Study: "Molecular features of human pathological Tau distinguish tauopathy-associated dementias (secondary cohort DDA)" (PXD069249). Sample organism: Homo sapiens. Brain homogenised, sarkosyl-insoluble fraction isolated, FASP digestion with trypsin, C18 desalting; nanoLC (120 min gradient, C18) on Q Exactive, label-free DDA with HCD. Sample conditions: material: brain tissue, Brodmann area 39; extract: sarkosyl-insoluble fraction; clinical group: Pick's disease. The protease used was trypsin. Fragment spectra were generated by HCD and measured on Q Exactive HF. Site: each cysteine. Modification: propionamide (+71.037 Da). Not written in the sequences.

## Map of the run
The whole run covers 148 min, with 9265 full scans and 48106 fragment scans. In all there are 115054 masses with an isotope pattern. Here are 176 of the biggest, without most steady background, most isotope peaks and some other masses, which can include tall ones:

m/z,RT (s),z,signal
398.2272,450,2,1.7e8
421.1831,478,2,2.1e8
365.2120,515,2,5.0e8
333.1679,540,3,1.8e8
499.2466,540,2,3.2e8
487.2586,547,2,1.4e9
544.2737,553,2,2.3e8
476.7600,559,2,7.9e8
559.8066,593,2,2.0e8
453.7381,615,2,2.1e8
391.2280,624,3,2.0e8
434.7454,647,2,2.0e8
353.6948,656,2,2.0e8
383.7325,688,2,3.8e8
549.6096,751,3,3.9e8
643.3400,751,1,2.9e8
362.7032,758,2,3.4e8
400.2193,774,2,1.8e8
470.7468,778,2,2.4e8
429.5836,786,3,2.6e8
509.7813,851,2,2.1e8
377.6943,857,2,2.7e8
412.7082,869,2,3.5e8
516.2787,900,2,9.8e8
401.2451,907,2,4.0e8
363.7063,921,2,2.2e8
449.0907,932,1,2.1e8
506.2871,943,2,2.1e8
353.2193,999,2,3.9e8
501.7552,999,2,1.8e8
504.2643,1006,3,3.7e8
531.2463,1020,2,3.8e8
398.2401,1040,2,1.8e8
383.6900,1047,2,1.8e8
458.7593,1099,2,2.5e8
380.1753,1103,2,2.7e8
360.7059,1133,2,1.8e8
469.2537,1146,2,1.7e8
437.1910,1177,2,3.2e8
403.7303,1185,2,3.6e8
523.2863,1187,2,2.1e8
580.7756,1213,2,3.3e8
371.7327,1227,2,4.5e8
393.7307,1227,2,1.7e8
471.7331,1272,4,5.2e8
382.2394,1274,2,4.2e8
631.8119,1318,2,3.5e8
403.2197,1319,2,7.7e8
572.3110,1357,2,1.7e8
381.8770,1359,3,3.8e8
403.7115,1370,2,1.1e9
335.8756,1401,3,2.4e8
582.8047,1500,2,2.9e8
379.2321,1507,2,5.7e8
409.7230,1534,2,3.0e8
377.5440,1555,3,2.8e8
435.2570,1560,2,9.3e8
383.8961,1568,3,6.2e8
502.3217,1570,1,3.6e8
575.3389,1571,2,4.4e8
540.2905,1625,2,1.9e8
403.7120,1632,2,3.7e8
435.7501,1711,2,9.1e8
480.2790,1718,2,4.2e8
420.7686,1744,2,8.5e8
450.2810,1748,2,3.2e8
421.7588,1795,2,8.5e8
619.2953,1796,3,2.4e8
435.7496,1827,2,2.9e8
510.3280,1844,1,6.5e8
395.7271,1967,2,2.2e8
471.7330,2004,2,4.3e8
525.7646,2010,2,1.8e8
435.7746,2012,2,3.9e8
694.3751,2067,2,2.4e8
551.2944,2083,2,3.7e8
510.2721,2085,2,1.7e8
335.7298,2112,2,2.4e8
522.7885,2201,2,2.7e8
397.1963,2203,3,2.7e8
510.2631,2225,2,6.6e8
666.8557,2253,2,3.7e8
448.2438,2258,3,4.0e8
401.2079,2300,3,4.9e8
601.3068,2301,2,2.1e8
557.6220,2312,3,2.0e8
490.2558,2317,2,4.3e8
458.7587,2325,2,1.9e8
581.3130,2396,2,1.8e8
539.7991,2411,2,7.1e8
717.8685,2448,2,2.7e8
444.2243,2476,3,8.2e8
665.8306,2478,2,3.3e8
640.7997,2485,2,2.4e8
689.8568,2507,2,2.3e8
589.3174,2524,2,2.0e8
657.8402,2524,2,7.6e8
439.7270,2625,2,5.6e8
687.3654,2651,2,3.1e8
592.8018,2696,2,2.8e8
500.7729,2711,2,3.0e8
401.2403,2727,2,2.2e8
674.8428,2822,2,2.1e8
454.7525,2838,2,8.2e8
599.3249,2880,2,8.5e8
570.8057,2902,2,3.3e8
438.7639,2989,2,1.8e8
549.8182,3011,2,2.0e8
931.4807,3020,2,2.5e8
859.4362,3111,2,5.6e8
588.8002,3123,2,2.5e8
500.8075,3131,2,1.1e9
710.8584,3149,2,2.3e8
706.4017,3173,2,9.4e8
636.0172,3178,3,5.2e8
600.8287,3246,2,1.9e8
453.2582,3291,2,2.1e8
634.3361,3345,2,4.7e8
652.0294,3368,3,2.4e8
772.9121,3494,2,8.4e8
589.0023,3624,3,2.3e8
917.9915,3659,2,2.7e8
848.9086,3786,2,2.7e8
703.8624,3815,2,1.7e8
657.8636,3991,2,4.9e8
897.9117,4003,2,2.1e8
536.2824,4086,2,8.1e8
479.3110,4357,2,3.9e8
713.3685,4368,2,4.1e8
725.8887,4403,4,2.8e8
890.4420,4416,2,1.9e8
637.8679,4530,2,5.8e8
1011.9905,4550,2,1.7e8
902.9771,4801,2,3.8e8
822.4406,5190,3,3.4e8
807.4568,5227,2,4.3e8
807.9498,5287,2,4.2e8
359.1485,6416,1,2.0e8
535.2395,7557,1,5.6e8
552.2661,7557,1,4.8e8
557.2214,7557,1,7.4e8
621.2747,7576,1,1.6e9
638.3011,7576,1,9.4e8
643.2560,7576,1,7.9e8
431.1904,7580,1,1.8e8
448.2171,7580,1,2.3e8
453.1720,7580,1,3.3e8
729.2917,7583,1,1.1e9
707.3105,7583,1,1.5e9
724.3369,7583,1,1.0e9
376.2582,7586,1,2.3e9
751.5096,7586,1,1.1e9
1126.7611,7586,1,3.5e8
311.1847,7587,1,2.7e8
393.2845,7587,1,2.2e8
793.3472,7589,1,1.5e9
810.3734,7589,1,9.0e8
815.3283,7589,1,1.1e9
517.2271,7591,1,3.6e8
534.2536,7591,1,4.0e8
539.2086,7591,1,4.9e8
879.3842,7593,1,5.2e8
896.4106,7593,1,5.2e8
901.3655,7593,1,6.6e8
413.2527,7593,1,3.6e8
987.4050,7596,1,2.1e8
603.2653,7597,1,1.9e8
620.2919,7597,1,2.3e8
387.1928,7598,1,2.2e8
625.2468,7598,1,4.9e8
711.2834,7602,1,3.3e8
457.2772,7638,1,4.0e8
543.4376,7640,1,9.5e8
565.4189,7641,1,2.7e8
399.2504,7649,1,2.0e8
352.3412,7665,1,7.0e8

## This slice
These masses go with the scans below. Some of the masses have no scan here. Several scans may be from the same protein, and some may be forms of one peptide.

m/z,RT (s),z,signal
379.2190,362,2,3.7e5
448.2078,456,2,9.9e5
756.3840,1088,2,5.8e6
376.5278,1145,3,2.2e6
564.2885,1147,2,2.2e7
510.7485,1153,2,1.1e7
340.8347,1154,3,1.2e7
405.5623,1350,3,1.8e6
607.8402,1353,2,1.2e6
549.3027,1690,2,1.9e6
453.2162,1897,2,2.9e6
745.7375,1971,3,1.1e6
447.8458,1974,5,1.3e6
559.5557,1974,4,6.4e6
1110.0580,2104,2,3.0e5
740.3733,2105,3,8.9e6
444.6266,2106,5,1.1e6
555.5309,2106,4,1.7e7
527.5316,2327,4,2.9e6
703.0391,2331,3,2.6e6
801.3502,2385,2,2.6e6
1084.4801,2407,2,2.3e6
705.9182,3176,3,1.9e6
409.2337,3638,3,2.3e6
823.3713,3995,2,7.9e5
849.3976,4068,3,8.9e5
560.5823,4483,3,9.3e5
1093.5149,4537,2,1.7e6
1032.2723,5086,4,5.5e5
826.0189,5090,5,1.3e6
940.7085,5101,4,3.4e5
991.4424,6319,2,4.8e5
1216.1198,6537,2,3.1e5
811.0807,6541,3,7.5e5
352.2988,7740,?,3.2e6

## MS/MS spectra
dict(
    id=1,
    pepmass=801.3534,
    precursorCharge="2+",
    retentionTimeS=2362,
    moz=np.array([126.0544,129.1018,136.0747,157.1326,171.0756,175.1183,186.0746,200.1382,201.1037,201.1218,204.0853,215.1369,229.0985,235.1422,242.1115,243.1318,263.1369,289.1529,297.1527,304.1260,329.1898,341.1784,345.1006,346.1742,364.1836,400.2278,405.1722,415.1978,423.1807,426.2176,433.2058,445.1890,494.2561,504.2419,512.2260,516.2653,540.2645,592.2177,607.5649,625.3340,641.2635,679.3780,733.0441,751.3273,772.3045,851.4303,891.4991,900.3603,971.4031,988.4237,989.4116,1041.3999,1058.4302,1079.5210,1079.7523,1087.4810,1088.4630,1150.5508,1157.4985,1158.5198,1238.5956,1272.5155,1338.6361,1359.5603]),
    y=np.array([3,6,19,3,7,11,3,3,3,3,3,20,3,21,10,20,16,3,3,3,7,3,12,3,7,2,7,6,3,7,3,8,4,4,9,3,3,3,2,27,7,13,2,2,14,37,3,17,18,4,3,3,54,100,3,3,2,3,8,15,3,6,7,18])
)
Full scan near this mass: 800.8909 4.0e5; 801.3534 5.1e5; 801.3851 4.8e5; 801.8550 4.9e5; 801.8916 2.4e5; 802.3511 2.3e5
Ranking:
- LESDVSAQMEYCR [99%]
From: Fibrinogen beta chain (FGB, P02675)
Fragment annotation:
175.1183 y1
512.2260 y3
641.2635 y4
772.3045 y5
900.3603 y6
971.4031 y7
1058.4302 y8
1157.4985 y9
1272.5155 y10
1359.5603 y11
243.1318 b2
445.1890 b4
1041.3999 y8-17
215.1369 a2
136.0747 Y immonium
Probably co-isolated: YVTSAPMPEPQAPGR (2+, m/z 800.89): b2 263.1369, y3 329.1898, b3 364.1836, y4 400.2278, y6 625.3340, y8 851.4303, y10 1079.5210, y11 1150.5508, y13 1338.6361

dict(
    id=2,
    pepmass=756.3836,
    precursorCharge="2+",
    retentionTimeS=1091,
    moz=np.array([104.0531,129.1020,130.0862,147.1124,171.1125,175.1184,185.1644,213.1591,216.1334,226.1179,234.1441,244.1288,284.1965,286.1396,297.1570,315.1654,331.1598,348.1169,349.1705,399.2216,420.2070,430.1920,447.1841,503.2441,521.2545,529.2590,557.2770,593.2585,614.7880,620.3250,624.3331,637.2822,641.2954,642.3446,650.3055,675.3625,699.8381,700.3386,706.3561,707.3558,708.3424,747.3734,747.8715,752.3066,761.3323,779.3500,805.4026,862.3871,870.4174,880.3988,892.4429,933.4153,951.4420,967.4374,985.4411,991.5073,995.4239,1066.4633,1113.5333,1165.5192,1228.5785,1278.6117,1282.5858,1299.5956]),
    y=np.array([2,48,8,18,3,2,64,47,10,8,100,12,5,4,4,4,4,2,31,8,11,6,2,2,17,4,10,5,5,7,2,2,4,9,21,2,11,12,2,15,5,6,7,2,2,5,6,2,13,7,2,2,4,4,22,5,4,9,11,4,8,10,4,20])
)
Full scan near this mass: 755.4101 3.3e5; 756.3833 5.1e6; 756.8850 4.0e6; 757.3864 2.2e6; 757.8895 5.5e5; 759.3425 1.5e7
Ranking:
- KEESKIPVHDDSK [35%]
- anything else [65%]
From: Centrosomal protein of 126 kDa (CEP126, Q9P2H0), if the peptide is right
Fragment annotation:
147.1124 y1
234.1441 y2
349.1705 y3
129.1020 y1-18
130.0862 y1-17
216.1334 y2-18
331.1598 y3-18
892.4429 y8-18
747.8715 precursor-17^2

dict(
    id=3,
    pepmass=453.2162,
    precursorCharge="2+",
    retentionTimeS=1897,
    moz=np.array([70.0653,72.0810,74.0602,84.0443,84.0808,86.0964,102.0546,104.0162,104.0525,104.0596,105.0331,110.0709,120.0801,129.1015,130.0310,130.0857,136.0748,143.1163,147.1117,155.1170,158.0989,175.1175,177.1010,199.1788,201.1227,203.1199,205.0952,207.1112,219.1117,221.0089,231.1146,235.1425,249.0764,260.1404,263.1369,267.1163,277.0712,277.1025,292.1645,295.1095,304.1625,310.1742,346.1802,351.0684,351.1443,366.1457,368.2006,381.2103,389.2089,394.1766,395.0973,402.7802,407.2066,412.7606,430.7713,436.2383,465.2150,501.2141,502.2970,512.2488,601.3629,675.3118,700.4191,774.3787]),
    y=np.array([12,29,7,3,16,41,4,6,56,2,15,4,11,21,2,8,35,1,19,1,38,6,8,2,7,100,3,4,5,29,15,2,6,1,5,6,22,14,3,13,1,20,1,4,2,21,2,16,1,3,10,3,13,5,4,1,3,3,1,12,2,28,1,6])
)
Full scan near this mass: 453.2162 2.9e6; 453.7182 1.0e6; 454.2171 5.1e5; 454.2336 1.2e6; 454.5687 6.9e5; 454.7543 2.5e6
Ranking:
- MVYMAYK [99%]
From: Dihydropyrimidinase-related protein 3 (DPYSL3, Q14195)
Fragment annotation:
147.1117 y1
310.1742 y2
381.2103 y3
512.2488 y4
675.3118 y5
774.3787 y6
231.1146 b2
394.1766 b3
129.1015 y1-18
130.0857 y1-17
292.1645 y2-18
203.1199 a2
235.1425 internal VY-28
263.1369 internal VY
267.1163 internal YM-28
295.1095 internal YM
366.1457 internal YMA
465.2150 internal VYMA
72.0810 V immonium
84.0808 K-17 immonium
104.0525 M immonium
136.0748 Y immonium

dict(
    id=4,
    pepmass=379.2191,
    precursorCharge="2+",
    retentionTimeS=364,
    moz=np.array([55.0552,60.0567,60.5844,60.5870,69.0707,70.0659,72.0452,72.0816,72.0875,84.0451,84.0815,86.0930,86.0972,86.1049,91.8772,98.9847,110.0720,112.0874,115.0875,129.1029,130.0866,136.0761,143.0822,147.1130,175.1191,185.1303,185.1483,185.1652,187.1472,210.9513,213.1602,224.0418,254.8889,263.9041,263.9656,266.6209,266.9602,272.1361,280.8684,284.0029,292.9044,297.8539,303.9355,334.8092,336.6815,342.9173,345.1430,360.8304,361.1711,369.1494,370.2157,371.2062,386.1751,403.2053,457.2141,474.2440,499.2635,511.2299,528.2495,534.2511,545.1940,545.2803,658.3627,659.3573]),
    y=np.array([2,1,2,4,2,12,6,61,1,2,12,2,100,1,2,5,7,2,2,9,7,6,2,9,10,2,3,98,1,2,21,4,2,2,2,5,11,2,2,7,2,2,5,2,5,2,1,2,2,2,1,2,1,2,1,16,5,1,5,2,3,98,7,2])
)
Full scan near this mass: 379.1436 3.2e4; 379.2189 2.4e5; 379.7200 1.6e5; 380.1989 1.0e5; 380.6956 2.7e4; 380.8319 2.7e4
Ranking:
- VIAANNR [99%]
From: Inositol monophosphatase 1 (IMPA1, P29218)
Fragment annotation:
175.1191 y1
403.2053 y3
474.2440 y4
545.2803 y5
658.3627 y6
213.1602 b2
272.1361 y2-17
386.1751 y3-17
457.2141 y4-17
528.2495 y5-17
185.1652 a2
370.2157 precursor-18^2
115.0875 internal AA-28
143.0822 internal AA
185.1303 internal IA
72.0816 V immonium
86.0972 L/I immonium
112.0874 R-17 immonium

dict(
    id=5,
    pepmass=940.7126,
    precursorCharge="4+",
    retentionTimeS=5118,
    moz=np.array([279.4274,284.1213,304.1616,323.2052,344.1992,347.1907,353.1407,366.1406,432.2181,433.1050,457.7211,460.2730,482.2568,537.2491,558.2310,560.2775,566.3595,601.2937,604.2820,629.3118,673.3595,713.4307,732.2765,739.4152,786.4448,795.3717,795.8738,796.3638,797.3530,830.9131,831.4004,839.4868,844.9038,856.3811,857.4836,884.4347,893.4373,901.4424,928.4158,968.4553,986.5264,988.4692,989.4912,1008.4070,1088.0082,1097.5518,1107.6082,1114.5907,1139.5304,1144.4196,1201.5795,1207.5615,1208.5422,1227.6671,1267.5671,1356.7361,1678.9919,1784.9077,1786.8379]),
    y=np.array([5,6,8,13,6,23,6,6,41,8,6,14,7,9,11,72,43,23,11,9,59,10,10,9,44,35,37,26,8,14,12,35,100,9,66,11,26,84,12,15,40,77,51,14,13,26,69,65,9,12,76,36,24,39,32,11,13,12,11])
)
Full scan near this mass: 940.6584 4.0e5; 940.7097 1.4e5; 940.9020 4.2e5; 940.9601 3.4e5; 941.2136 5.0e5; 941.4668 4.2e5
Ranking:
- KAPDAGGCLHADPDLGVLCPTGCQLQEALLQQER [90%]
From: Fibrinogen beta chain (FGB, P02675)
Fragment annotation:
304.1616 y2
432.2181 y3
560.2775 y4
673.3595 y5
786.4448 y6
857.4836 y7
986.5264 y8
1114.5907 y9
1227.6671 y10
1784.9077 y15
884.4347 b9
1207.5615 b12
604.2820 b12^2
795.3717 b16^2
844.9038 b17^2
901.4424 b18^2
601.2937 b18^3
988.4692 b19^2
968.4553 b27^3
1097.5518 y9-17
284.1213 internal APD
482.2568 internal PDLGV
558.2310 internal PTGCQ
795.8738 b16^2 iso1

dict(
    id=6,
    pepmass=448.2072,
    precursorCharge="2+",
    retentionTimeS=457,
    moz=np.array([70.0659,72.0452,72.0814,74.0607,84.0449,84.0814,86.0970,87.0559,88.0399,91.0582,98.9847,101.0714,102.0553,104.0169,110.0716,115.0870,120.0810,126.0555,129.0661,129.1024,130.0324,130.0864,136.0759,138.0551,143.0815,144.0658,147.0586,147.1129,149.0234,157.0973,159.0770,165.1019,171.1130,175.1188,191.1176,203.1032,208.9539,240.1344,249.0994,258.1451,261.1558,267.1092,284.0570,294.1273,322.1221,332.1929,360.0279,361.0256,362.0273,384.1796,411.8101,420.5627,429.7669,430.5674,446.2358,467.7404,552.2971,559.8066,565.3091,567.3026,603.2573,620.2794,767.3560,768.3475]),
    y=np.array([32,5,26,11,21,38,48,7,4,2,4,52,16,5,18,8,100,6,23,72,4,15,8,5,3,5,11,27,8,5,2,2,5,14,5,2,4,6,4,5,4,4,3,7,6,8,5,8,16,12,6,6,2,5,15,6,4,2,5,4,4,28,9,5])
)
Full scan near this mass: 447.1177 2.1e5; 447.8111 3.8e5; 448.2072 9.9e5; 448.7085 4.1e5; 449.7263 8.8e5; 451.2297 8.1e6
Ranking:
- GAFCNGQK [99%]
From: Inositol monophosphatase 1 (IMPA1, P29218)
Fragment annotation:
147.1129 y1
332.1929 y3
446.2358 y4
620.2794 y5
767.3560 y6
384.1796 y6^2
129.0661 b2
129.1024 y1-18
130.0864 y1-17
258.1451 y2-17
603.2573 y5-17
101.0714 a2
84.0449 Q-17 immonium
84.0814 K-17 immonium
87.0559 N immonium
120.0810 F immonium

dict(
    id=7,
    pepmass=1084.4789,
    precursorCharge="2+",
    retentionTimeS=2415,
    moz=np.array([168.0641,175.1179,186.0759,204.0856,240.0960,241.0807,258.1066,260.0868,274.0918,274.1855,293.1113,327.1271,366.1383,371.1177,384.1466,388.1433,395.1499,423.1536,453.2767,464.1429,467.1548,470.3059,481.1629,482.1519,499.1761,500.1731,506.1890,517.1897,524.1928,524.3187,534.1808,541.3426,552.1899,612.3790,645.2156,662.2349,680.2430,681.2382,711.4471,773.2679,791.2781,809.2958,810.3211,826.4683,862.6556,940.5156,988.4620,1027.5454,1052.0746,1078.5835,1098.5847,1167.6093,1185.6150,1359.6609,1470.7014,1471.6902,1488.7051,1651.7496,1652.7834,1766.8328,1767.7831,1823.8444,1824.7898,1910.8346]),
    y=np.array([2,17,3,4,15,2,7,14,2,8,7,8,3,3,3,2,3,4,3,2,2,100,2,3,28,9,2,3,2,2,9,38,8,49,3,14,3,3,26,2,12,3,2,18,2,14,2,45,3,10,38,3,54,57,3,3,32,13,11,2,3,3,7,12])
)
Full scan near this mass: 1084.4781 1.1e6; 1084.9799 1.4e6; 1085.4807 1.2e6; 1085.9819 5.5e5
Ranking:
- EQSGDYECSASNDVAAPVVR [99%]
From: Neurotrimin (NTM, Q9P121)
Fragment annotation:
175.1179 y1
274.1855 y2
470.3059 y4
541.3426 y5
612.3790 y6
711.4471 y7
826.4683 y8
940.5156 y9
1027.5454 y10
1098.5847 y11
1185.6150 y12
1359.6609 y13
1488.7051 y14
1910.8346 y18
258.1066 b2
517.1897 b5
680.2430 b6
809.2958 b7
453.2767 y4-17
524.3187 y5-17
1167.6093 y12-18
1470.7014 y14-18
240.0960 b2-18
241.0807 b2-17
327.1271 b3-18
384.1466 b4-18
499.1761 b5-18
662.2349 b6-18
791.2781 b7-18
260.0868 internal SGD
293.1113 internal YE
388.1433 internal QSGD
467.1548 internal YEC

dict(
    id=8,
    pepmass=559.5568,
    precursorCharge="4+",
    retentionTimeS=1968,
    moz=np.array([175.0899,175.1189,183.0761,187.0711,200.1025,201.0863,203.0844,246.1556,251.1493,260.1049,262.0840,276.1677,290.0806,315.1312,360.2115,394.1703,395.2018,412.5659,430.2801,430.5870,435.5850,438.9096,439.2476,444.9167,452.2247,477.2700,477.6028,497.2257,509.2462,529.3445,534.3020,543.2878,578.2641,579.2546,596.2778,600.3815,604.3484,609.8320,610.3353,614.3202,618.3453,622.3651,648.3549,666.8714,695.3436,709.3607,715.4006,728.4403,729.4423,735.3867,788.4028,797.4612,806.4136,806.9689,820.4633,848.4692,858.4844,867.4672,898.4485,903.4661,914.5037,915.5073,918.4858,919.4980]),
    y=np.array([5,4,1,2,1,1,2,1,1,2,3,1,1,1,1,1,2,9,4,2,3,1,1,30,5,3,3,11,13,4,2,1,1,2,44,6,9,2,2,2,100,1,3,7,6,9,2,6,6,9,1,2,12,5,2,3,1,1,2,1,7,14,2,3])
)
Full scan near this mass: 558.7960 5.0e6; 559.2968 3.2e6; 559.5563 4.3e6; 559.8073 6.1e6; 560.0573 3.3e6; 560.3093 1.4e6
Ranking:
- KREEAPSLRPAPPPISGGGYR [99%]
From: Fibrinogen beta chain (FGB, P02675)
Fragment annotation:
175.1189 y1
395.2018 y3
452.2247 y4
509.2462 y5
596.2778 y6
709.3607 y7
806.4136 y8
903.4661 y9
543.2878 b4
614.3202 b5
534.3020 b9^2
618.3453 b11^2
412.5659 b11^3
666.8714 b12^2
444.9167 b12^3
715.4006 b13^2
477.2700 b13^3
820.4633 b15^2
578.2641 y6-18
579.2546 y6-17
788.4028 y8-18
609.8320 b11-17^2
183.0761 internal EA-18
201.0863 internal EA
622.3651 internal PSLRPA
477.6028 b13^3 iso1
610.3353 b11-17^2 iso1
Probably co-isolated: AMGEQAVALAR (2+, m/z 558.80): b2 203.0844, y2 246.1556, b3 260.1049, y5 529.3445, y6 600.3815, y7 728.4403, y9 914.5037

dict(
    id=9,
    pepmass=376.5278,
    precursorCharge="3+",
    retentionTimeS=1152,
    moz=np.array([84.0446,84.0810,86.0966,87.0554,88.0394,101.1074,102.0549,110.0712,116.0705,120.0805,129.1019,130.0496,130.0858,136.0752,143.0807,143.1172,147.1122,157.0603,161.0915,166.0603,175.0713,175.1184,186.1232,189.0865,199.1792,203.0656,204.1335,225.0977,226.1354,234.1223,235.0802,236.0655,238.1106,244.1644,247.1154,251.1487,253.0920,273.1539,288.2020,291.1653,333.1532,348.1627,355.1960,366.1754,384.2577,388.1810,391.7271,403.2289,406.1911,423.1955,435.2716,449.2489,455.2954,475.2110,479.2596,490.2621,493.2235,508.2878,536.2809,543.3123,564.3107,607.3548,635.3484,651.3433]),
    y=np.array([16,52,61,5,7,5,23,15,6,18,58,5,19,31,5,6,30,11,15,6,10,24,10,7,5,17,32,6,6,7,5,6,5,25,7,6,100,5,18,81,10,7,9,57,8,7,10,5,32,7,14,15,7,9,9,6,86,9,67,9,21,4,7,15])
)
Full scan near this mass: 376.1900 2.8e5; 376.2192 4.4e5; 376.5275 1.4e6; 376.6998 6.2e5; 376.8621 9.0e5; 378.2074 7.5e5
Ranking:
- DHLLGVSDSGK [99%]
From: Guanine deaminase (GDA, Q9Y2T3)
Fragment annotation:
147.1122 y1
204.1335 y2
291.1653 y3
406.1911 y4
493.2235 y5
247.1154 y5^2
253.0920 b2
366.1754 b3
479.2596 b4
536.2809 b5
635.3484 b6
129.1019 y1-18
130.0858 y1-17
186.1232 y2-18
273.1539 y3-18
388.1810 y4-18
475.2110 y5-18
238.1106 y5-18^2
235.0802 b2-18
348.1627 b3-18
88.0394 a1
225.0977 a2
508.2878 a5
607.3548 a6
175.0713 internal SD-28
203.0656 internal SD
251.1487 internal HL
84.0810 K-17 immonium
86.0966 L/I immonium
101.1074 K immonium
110.0712 H immonium

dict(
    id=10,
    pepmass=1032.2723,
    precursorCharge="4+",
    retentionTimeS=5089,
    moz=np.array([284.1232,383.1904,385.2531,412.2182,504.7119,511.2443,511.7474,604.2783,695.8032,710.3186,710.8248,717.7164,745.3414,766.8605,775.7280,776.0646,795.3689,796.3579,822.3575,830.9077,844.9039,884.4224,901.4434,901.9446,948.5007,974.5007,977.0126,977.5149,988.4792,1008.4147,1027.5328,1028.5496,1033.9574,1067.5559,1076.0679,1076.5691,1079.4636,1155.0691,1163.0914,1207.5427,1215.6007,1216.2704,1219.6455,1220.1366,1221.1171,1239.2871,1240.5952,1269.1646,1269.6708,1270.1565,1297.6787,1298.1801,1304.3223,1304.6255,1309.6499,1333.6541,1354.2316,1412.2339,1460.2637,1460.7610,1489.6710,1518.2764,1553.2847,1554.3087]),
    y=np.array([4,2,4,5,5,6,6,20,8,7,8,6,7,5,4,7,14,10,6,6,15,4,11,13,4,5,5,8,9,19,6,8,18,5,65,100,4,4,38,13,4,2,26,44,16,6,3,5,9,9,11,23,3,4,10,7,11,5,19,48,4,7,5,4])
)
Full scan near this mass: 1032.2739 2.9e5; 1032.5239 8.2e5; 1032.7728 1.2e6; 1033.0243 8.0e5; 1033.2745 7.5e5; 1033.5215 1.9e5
Relative to scan 5, this peptide measures about 366.24 Da heavier. Recurring here: scan 5's b9, b12, b12^2, b16^2, b17^2, b18^2 and b19^2.
Ranking:
- KAPDAGGCLHADPDLGVLCPTGCQLQEALLQQERPIR [90%]
From: Fibrinogen beta chain (FGB, P02675)
Fragment annotation:
385.2531 y3
948.5007 y15^2
977.0126 y16^2
1027.5328 y17^2
1076.0679 y18^2
717.7164 y18^3
1163.0914 y19^2
775.7280 y19^3
1219.6455 y20^2
1269.1646 y21^2
1297.6787 y22^2
1354.2316 y23^2
1460.2637 y25^2
1553.2847 y27^2
1309.6499 y35^3
412.2182 b4
884.4224 b9
511.2443 b10^2
1207.5427 b12
604.2783 b12^2
1304.6255 b13
710.3186 b14^2
766.8605 b15^2
795.3689 b16^2
844.9039 b17^2
901.4434 b18^2
988.4792 b19^2
1067.5559 y18-17^2
284.1232 internal APD
383.1904 internal PDLG
511.7474 b10^2 iso1
710.8248 b14^2 iso1
776.0646 y19^3 iso1
901.9446 b18^2 iso1
977.5149 y16^2 iso1
1076.5691 y18^2 iso1
1220.1366 y20^2 iso1
1269.6708 y21^2 iso1
1298.1801 y22^2 iso1
1460.7610 y25^2 iso1

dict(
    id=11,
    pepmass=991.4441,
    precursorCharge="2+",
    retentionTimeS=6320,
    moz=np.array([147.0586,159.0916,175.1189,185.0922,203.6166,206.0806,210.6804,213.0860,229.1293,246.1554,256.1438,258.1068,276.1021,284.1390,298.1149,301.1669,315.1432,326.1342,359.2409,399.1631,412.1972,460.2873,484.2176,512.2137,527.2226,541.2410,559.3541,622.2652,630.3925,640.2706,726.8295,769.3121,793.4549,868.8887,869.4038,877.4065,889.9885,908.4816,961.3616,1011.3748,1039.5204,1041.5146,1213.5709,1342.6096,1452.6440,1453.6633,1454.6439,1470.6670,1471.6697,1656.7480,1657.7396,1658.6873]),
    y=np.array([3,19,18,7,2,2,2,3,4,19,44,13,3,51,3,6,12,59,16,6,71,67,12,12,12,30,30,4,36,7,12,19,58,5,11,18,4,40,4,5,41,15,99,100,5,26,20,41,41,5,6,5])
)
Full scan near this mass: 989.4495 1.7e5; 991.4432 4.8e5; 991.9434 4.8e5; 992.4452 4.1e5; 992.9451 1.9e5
Ranking:
- (ac)-ADPWQECMDYAVTLAR [99%]
From: Inositol monophosphatase 1 (IMPA1, P29218)
Fragment annotation:
175.1189 y1
246.1554 y2
359.2409 y3
460.2873 y4
559.3541 y5
630.3925 y6
793.4549 y7
908.4816 y8
1039.5204 y9
1213.5709 y10
1342.6096 y11
1470.6670 y12
1656.7480 y13
877.4065 y14^2
326.1342 b3
512.2137 b4
640.2706 b5
769.3121 b6
229.1293 y2-17
726.8295 y12-18^2
868.8887 y14-17^2
622.2652 b5-18
484.2176 a4
185.0922 internal DP-28
213.0860 internal DP
256.1438 internal PW-28
258.1068 internal QE
284.1390 internal PW
315.1432 internal WQ
399.1631 internal DPW
412.1972 internal PWQ
527.2226 internal DPWQ
541.2410 internal PWQE
159.0916 W immonium
1471.6697 y12 iso1
1657.7396 y13 iso1

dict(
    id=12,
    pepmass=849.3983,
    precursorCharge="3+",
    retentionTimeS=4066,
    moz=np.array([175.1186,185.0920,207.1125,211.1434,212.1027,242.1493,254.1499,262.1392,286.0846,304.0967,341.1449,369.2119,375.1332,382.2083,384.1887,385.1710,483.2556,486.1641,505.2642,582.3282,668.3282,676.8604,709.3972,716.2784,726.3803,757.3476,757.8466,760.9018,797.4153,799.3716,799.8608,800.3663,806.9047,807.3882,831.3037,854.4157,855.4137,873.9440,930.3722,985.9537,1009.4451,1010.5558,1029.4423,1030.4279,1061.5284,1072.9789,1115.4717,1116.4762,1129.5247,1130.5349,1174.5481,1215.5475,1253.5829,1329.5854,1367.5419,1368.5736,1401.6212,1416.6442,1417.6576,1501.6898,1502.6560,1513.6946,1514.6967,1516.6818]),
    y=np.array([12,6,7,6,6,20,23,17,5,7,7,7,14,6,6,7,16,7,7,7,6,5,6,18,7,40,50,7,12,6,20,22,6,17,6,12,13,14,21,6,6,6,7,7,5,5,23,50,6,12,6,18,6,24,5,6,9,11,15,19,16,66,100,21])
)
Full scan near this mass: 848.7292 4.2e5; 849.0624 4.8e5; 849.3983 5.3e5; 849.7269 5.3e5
Ranking:
- GTLQCEASAVPSAEFQWYKDDK at M+2 [90%]
From: Neurotrimin (NTM, Q9P121)
Fragment annotation:
262.1392 y2
505.2642 y4
668.3282 y5
854.4157 y6
1129.5247 y8
1329.5854 y10
1416.6442 y11
1513.6946 y12
757.3476 y12^2
985.9537 y17^2
1072.9789 y18^2
1215.5475 b12
254.1499 b3-18
382.2083 b4-18
375.1332 internal CEA
385.1710 internal PSAE
757.8466 y12^2 iso1
855.4137 y6 iso1
1130.5349 y8 iso1
1417.6576 y11 iso1
1514.6967 y12 iso1

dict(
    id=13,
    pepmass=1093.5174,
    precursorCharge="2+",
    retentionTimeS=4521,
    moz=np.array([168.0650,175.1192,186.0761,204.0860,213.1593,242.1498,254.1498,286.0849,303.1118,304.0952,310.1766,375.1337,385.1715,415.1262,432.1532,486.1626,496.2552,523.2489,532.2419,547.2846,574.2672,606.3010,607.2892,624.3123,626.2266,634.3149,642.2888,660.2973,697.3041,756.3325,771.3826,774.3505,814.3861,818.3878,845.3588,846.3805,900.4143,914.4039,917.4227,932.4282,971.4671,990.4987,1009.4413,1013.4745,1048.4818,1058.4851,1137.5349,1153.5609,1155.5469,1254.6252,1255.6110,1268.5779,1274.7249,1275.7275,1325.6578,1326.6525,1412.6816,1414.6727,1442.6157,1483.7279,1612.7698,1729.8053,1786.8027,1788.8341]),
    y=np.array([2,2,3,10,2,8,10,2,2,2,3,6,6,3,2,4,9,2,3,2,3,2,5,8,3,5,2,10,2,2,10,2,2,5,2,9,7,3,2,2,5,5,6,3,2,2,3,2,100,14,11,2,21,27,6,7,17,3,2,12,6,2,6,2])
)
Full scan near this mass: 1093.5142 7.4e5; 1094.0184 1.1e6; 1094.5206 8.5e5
Ranking:
- GTLQCEASAVPSAEFQWYK [99%]
From: Neurotrimin (NTM, Q9P121)
Fragment annotation:
310.1766 y2
496.2552 y3
624.3123 y4
771.3826 y5
900.4143 y6
971.4671 y7
1058.4851 y8
1155.5469 y9
1254.6252 y10
1325.6578 y11
1412.6816 y12
1483.7279 y13
1612.7698 y14
1786.8027 y15
574.2672 b5
774.3505 b7
932.4282 b9
606.3010 y4-18
607.2892 y4-17
1137.5349 y9-18
254.1498 b3-18
756.3325 b7-18
914.4039 b9-18
1013.4745 b10-18
1268.5779 b13-18
242.1498 internal LQ
286.0849 internal CE-18
303.1118 internal QC
304.0952 internal CE
375.1337 internal CEA
385.1715 internal PSAE
432.1532 internal QCE
532.2419 internal PSAEF
660.2973 internal PSAEFQ
1326.6525 y11 iso1

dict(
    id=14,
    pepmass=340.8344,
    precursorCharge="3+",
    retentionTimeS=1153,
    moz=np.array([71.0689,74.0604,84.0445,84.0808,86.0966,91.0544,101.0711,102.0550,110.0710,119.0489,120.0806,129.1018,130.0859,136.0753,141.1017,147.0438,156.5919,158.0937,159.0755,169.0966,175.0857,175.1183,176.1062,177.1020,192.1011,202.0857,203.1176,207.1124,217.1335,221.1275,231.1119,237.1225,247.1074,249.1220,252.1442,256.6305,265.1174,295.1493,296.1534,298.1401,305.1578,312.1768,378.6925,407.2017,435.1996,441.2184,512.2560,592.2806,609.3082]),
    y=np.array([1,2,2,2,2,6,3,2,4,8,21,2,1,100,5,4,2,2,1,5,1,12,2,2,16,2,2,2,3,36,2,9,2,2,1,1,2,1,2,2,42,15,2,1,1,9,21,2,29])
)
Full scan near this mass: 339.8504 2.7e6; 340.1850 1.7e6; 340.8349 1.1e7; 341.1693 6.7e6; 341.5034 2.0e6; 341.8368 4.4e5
Ranking:
- YTFPAEHR [99%]
From: Guanine deaminase (GDA, Q9Y2T3)
Fragment annotation:
175.1183 y1
312.1768 y2
156.5919 y2^2
441.2184 y3
512.2560 y4
256.6305 y4^2
609.3082 y5
305.1578 y5^2
378.6925 y6^2
265.1174 b2
158.0937 y1-17
295.1493 y2-17
592.2806 y5-17
296.1534 y5-18^2
247.1074 b2-18
237.1225 a2
141.1017 internal PA-28
169.0966 internal PA
221.1275 internal TF-28
231.1119 internal TF-18
249.1220 internal TF
298.1401 internal PAE
435.1996 internal PAEH
74.0604 T immonium
84.0445 E-18 immonium
102.0550 E immonium
110.0710 H immonium
120.0806 F immonium
136.0753 Y immonium

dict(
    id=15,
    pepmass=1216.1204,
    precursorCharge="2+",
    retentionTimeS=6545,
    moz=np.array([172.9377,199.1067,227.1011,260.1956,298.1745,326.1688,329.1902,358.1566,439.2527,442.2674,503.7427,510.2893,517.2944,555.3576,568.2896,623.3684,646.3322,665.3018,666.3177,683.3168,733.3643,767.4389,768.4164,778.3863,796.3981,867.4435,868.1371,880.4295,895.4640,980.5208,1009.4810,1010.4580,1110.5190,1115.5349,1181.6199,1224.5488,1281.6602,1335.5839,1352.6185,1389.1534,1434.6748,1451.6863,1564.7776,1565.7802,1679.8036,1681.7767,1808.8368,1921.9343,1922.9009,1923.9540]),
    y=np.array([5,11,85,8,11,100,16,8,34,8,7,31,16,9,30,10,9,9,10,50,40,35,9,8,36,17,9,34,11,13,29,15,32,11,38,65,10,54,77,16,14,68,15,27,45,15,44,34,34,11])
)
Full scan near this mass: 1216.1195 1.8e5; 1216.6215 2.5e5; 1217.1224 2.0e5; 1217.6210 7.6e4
Ranking:
- LAPEVLEDLVQNTEFSEQELK [99%]
From: Hippocalcin-like protein 4 (HPCAL4, Q9UM19)
Fragment annotation:
260.1956 y2
517.2944 y4
646.3322 y5
733.3643 y6
880.4295 y7
1009.4810 y8
1110.5190 y9
1224.5488 y10
1352.6185 y11
1451.6863 y12
1564.7776 y13
1679.8036 y14
1808.8368 y15
1921.9343 y16
510.2893 b5
623.3684 b6
867.4435 b8
980.5208 b9
1335.5839 y11-17
1434.6748 y12-17
1115.5349 y19-17^2
199.1067 internal PE-28
227.1011 internal PE
326.1688 internal PEV
358.1566 internal LED
439.2527 internal PEVL
568.2896 internal PEVLE
683.3168 internal PEVLED
1565.7802 y13 iso1

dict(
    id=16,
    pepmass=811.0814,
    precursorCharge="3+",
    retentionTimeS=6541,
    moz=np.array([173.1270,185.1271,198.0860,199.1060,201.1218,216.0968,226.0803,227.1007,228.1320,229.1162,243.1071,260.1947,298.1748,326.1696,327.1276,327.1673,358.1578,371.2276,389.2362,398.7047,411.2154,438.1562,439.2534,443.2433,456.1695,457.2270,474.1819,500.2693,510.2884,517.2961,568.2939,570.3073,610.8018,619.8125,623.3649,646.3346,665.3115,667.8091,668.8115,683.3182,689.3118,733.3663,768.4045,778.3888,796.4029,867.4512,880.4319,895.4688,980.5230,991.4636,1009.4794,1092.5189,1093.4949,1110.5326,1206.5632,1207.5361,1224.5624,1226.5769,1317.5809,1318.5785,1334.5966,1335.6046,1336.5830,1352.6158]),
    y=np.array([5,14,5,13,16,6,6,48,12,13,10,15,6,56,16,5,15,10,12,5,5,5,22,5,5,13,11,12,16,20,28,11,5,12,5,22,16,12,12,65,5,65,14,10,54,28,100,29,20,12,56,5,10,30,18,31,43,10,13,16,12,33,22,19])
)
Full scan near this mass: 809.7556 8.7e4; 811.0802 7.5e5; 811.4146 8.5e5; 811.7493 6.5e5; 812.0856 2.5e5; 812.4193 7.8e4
The same neutral mass as scan 15, at another charge and at about the same time. The peaks in common include scan 15's y2, y4, y5, y6, y7, y8, y10 and y11.
Ranking:
- LAPEVLEDLVQNTEFSEQELK [99%]
From: Hippocalcin-like protein 4 (HPCAL4, Q9UM19)
Fragment annotation:
260.1947 y2
389.2362 y3
517.2961 y4
646.3346 y5
733.3663 y6
880.4319 y7
1009.4794 y8
1224.5624 y10
1352.6158 y11
185.1271 b2
510.2884 b5
623.3649 b6
980.5230 b9
371.2276 y3-18
500.2693 y4-17
991.4636 y8-18
1092.5189 y9-18
1093.4949 y9-17
1206.5632 y10-18
1207.5361 y10-17
1335.6046 y11-17
667.8091 y11-18^2
198.0860 internal NT-18
199.1060 internal PE-28
201.1218 internal EV-28
216.0968 internal NT
227.1007 internal PE
228.1320 internal VQ
229.1162 internal EV
243.1071 internal QN
326.1696 internal PEV
358.1578 internal LED
439.2534 internal PEVL
457.2270 internal VLED
474.1819 internal SEQE
568.2939 internal PEVLE
683.3182 internal PEVLED

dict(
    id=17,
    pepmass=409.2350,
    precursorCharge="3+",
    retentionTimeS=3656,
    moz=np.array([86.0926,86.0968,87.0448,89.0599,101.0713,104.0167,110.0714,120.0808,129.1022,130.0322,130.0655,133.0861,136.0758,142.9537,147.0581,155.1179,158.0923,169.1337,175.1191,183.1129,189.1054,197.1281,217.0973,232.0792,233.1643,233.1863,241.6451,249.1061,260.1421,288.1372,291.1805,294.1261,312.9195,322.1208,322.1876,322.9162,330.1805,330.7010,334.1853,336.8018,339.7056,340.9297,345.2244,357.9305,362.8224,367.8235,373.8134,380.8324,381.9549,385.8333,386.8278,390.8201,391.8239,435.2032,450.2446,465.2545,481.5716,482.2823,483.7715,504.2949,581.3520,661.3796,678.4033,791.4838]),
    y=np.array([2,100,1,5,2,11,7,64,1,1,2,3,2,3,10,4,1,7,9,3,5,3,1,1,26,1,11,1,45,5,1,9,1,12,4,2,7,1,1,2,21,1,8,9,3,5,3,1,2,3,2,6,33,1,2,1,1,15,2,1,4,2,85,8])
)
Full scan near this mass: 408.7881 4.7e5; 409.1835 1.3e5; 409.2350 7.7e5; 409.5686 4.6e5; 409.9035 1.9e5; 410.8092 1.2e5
Ranking:
- LFCIPVHGIR [99%]
From: Inositol monophosphatase 1 (IMPA1, P29218)
Fragment annotation:
175.1191 y1
345.2244 y3
482.2823 y4
241.6451 y4^2
581.3520 y5
291.1805 y5^2
678.4033 y6
339.7056 y6^2
791.4838 y7
435.2032 b3
158.0923 y1-17
465.2545 y4-17
661.3796 y6-17
233.1643 a2
169.1337 internal PV-28
197.1281 internal PV
260.1421 internal CI-28
288.1372 internal CI
294.1261 internal FC-28
322.1208 internal FC
334.1853 internal PVH
504.2949 internal PVHGI
86.0968 L/I immonium
110.0714 H immonium
120.0808 F immonium

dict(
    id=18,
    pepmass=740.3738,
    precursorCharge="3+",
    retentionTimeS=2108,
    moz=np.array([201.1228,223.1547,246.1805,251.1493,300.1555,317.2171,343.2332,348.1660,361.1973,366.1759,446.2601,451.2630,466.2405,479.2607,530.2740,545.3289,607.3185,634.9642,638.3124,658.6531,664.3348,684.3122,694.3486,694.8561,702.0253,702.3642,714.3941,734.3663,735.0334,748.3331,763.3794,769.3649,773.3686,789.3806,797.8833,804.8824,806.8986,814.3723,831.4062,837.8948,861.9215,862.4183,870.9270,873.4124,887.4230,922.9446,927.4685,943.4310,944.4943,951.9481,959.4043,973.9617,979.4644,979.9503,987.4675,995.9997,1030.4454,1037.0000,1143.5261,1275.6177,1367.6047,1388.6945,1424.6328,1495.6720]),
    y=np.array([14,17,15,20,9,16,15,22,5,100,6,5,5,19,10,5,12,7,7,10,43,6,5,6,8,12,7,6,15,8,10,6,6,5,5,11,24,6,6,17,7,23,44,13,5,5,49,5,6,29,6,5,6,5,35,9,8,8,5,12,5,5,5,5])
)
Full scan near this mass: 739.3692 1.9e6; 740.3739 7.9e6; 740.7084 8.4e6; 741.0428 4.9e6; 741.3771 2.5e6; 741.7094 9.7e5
Ranking:
- DLHIQSHISENRDEVEAVK [99%]
From: Guanine deaminase (GDA, Q9Y2T3)
Fragment annotation:
246.1805 y2
317.2171 y3
446.2601 y4
545.3289 y5
530.2740 y9^2
1275.6177 y11
638.3124 y11^2
1388.6945 y12
694.8561 y12^2
763.3794 y13^2
806.8986 y14^2
870.9270 y15^2
927.4685 y16^2
995.9997 y17^2
664.3348 y17^3
702.0253 y18^3
366.1759 b3
479.2607 b4
607.3185 b5
694.3486 b6
831.4062 b7
944.4943 b8
773.3686 b13^2
837.8948 b14^2
887.4230 b15^2
951.9481 b16^2
987.4675 b17^2
1037.0000 b18^2
861.9215 y15-18^2
862.4183 y15-17^2
348.1660 b3-18
943.4310 b16-17^2
201.1228 a2
451.2630 a4
734.3663 precursor-18^3
223.1547 internal LH-28
251.1493 internal LH
300.1555 internal VEA
466.2405 internal HIQS
702.3642 y18^3 iso1

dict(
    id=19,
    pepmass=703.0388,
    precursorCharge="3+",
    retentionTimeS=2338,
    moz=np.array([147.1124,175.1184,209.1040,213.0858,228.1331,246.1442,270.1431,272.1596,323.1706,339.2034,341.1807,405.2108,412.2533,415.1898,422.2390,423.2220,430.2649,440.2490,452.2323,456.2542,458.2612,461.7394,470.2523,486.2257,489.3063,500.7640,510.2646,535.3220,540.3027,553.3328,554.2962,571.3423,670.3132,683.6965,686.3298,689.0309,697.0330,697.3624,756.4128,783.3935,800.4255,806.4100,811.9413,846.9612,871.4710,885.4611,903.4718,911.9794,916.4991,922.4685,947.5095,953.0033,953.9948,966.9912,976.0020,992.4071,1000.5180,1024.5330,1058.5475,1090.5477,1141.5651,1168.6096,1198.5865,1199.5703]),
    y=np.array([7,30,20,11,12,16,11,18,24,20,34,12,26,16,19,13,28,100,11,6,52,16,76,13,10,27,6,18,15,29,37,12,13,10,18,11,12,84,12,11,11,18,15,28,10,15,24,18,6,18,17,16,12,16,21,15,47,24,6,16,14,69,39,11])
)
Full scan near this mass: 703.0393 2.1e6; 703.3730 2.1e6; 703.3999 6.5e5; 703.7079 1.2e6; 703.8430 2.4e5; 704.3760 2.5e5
Relative to scan 8, this peptide measures about 128.10 Da lighter. Recurring here: that scan's y1, y4, y8 and y9. Shifted by that mass, divided by the ion's charge: scan 8's b4 to 415.1898 (b3 here), b5 to 486.2257 (b4 here), b9^2 to 470.2523 (b8^2 here), b11^2 to 554.2962 (b10^2 here), b15^2 to 756.4128 (b14^2 here).
Ranking:
- REEAPSLRPAPPPISGGGYR [99%]
From: Fibrinogen beta chain (FGB, P02675)
Fragment annotation:
175.1184 y1
452.2323 y4
806.4100 y8
903.4718 y9
1000.5180 y10
500.7640 y10^2
1168.6096 y12
846.9612 y17^2
976.0020 y19^2
415.1898 b3
486.2257 b4
670.3132 b6
783.3935 b7
470.2523 b8^2
554.2962 b10^2
756.4128 b14^2
885.4611 b18^2
966.9912 b19^2
922.4685 b8-17
461.7394 b8-17^2
510.2646 b9-17^2
1090.5477 b10-17
697.0330 precursor-18^3
697.3624 precursor-17^3

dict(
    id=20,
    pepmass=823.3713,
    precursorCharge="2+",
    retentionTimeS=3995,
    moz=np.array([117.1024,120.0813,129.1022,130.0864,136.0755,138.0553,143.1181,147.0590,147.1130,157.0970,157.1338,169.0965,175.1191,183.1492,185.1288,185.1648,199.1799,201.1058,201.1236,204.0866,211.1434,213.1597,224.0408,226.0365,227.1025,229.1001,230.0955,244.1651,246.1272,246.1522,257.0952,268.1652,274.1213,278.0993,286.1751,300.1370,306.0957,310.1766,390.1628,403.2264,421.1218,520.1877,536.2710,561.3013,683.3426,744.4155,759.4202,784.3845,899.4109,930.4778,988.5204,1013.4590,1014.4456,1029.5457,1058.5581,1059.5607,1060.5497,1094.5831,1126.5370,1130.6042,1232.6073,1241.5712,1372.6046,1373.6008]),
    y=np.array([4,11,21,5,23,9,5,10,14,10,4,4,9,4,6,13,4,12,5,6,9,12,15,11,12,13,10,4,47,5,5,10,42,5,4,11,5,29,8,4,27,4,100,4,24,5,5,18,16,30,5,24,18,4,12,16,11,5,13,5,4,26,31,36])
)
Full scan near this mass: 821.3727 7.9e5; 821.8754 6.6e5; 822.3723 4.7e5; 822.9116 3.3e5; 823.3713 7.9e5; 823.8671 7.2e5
Ranking:
- VCMDLNDTFPEYK [90%]
From: Guanine deaminase (GDA, Q9Y2T3)
Fragment annotation:
147.1130 y1
310.1766 y2
536.2710 y4
683.3426 y5
784.3845 y6
899.4109 y7
1013.4590 y8
1126.5370 y9
1241.5712 y10
1372.6046 y11
274.1213 b2
520.1877 b4
129.1022 y1-18
130.0864 y1-17
246.1272 a2
227.1025 internal PE
278.0993 internal CM-28
306.0957 internal CM
390.1628 internal PEY
421.1218 internal CMD
120.0813 F immonium
136.0755 Y immonium
1373.6008 y11 iso1

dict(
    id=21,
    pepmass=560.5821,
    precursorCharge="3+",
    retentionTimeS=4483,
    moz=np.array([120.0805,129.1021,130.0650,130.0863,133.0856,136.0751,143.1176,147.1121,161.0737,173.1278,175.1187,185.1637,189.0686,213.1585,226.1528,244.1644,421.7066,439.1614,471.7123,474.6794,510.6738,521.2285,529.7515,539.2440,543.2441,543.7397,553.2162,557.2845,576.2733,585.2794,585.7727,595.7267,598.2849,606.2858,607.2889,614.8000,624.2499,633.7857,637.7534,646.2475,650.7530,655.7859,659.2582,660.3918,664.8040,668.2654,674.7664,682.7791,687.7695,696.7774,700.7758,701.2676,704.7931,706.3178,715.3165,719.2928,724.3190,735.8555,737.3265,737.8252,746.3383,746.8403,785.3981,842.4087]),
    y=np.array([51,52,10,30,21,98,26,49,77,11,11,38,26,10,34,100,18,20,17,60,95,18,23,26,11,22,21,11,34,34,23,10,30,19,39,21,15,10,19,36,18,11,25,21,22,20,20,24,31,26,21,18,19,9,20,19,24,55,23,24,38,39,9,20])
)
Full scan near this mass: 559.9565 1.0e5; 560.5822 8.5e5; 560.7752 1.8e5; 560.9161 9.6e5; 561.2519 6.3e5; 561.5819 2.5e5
Ranking:
- GMYDGPVFDLTTTPK + a calcium ion in place of two protons (+37.947 Da) (site open) [40%]
- anything else [60%]
From: Dihydropyrimidinase-related protein 3 (DPYSL3, Q14195), if the peptide is right
Fragment annotation:
147.1121 y1
244.1644 y2
660.3918 y6
607.2889 y11^2
664.8040 y12^2
746.3383 y13^2
189.0686 b2
129.1021 y1-18
130.0863 y1-17
226.1528 y2-18
471.7123 y8-18^2
598.2849 y11-18^2
737.3265 y13-18^2
737.8252 y13-17^2
161.0737 a2
120.0805 F immonium
136.0751 Y immonium
746.8403 y13^2 iso1

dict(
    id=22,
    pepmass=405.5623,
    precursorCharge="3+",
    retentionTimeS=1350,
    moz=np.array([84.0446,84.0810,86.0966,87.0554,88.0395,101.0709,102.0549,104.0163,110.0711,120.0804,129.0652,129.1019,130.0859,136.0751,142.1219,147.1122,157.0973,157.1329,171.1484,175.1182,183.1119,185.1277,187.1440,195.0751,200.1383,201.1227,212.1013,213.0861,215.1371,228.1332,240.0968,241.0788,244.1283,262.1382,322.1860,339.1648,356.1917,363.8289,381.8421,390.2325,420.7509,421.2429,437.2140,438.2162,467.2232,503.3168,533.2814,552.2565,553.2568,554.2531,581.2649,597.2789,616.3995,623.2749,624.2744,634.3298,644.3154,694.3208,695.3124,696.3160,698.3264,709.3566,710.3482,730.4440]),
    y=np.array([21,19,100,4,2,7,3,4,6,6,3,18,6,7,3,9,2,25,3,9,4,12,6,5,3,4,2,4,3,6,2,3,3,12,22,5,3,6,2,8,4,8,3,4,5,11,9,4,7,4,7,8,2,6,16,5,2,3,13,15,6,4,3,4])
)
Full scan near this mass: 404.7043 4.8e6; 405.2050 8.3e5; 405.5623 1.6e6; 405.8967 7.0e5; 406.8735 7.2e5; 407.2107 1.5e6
Ranking:
- QEVQNLIKDK [99%]
From: Dihydropyrimidinase-related protein 3 (DPYSL3, Q14195)
Fragment annotation:
147.1122 y1
262.1382 y2
390.2325 y3
503.3168 y4
616.3995 y5
730.4440 y6
129.1019 y1-18
130.0859 y1-17
244.1283 y2-18
420.7509 y7-18^2
421.2429 y7-17^2
240.0968 b2-18
241.0788 b2-17
339.1648 b3-18
467.2232 b4-18
581.2649 b5-18
101.0709 a1
356.1917 internal QNL
84.0446 E-18 immonium
84.0810 K-17 immonium
86.0966 L/I immonium
87.0554 N immonium
88.0395 D immonium
102.0549 E immonium

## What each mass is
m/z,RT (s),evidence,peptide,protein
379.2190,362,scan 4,VIAANNR,IMPA1
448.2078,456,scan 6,GAFCNGQK,IMPA1
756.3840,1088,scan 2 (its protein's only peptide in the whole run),KEESKIPVHDDSK (only a guess),"CEP126, if the peptide is right (rests on one peptide)"
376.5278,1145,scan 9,DHLLGVSDSGK,GDA
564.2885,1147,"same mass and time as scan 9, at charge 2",DHLLGVSDSGK,GDA
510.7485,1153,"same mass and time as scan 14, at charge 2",YTFPAEHR,GDA
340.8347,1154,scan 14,YTFPAEHR,GDA
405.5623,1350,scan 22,QEVQNLIKDK,DPYSL3
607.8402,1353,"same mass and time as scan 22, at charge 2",QEVQNLIKDK,DPYSL3
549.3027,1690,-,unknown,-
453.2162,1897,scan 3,MVYMAYK,DPYSL3
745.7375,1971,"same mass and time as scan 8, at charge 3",KREEAPSLRPAPPPISGGGYR,FGB
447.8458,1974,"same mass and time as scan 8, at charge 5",KREEAPSLRPAPPPISGGGYR,FGB
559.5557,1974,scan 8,KREEAPSLRPAPPPISGGGYR,FGB
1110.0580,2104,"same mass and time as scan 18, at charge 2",DLHIQSHISENRDEVEAVK,GDA
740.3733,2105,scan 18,DLHIQSHISENRDEVEAVK,GDA
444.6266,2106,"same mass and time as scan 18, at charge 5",DLHIQSHISENRDEVEAVK,GDA
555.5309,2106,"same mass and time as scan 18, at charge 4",DLHIQSHISENRDEVEAVK,GDA
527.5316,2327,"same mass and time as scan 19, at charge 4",REEAPSLRPAPPPISGGGYR,FGB
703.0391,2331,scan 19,REEAPSLRPAPPPISGGGYR,FGB
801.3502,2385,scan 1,LESDVSAQMEYCR,FGB
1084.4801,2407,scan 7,EQSGDYECSASNDVAAPVVR,NTM
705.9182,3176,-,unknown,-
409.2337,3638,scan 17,LFCIPVHGIR,IMPA1
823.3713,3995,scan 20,VCMDLNDTFPEYK,GDA
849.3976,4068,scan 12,GTLQCEASAVPSAEFQWYKDDK at M+2,NTM
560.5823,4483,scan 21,"GMYDGPVFDLTTTPK plus a calcium ion in place of two protons (+37.947 Da), site not determined (only a guess)","DPYSL3, if the peptide is right"
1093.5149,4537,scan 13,GTLQCEASAVPSAEFQWYK,NTM
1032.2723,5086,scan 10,KAPDAGGCLHADPDLGVLCPTGCQLQEALLQQERPIR,FGB
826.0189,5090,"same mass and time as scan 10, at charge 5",KAPDAGGCLHADPDLGVLCPTGCQLQEALLQQERPIR,FGB
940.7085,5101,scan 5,KAPDAGGCLHADPDLGVLCPTGCQLQEALLQQER,FGB
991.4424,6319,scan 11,(ac)-ADPWQECMDYAVTLAR,IMPA1
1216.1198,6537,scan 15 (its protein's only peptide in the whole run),LAPEVLEDLVQNTEFSEQELK,HPCAL4 (rests on one peptide)
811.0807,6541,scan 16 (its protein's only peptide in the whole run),LAPEVLEDLVQNTEFSEQELK,HPCAL4 (rests on one peptide)
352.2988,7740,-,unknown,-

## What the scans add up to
- Scans 1, 5, 8, 10 and 19: 5 peptides of Fibrinogen beta chain (FGB, P02675). These scans cover residues 52-72, 88-124 and 212-224 of its 491 residues.
- Scans 3 and 22: 2 peptides of Dihydropyrimidinase-related protein 3 (DPYSL3, Q14195). These scans cover residues 150-159 and 165-171 of its 570 residues. Scan 21 may belong here too.
- Scans 4, 6, 11 and 17: 4 peptides of Inositol monophosphatase 1 (IMPA1, P29218). These scans cover residues 2-17, 138-145, 182-191 and 250-256 of its 277 residues.
- Scans 7, 12 and 13: 3 peptides of Neurotrimin (NTM, Q9P121). These scans cover residues 194-213 and 239-260 of its 344 residues.
- Scans 9, 14, 18 and 20: 4 peptides of Guanine deaminase (GDA, Q9Y2T3). These scans cover residues 31-41, 106-113, 169-181 and 234-252 of its 454 residues.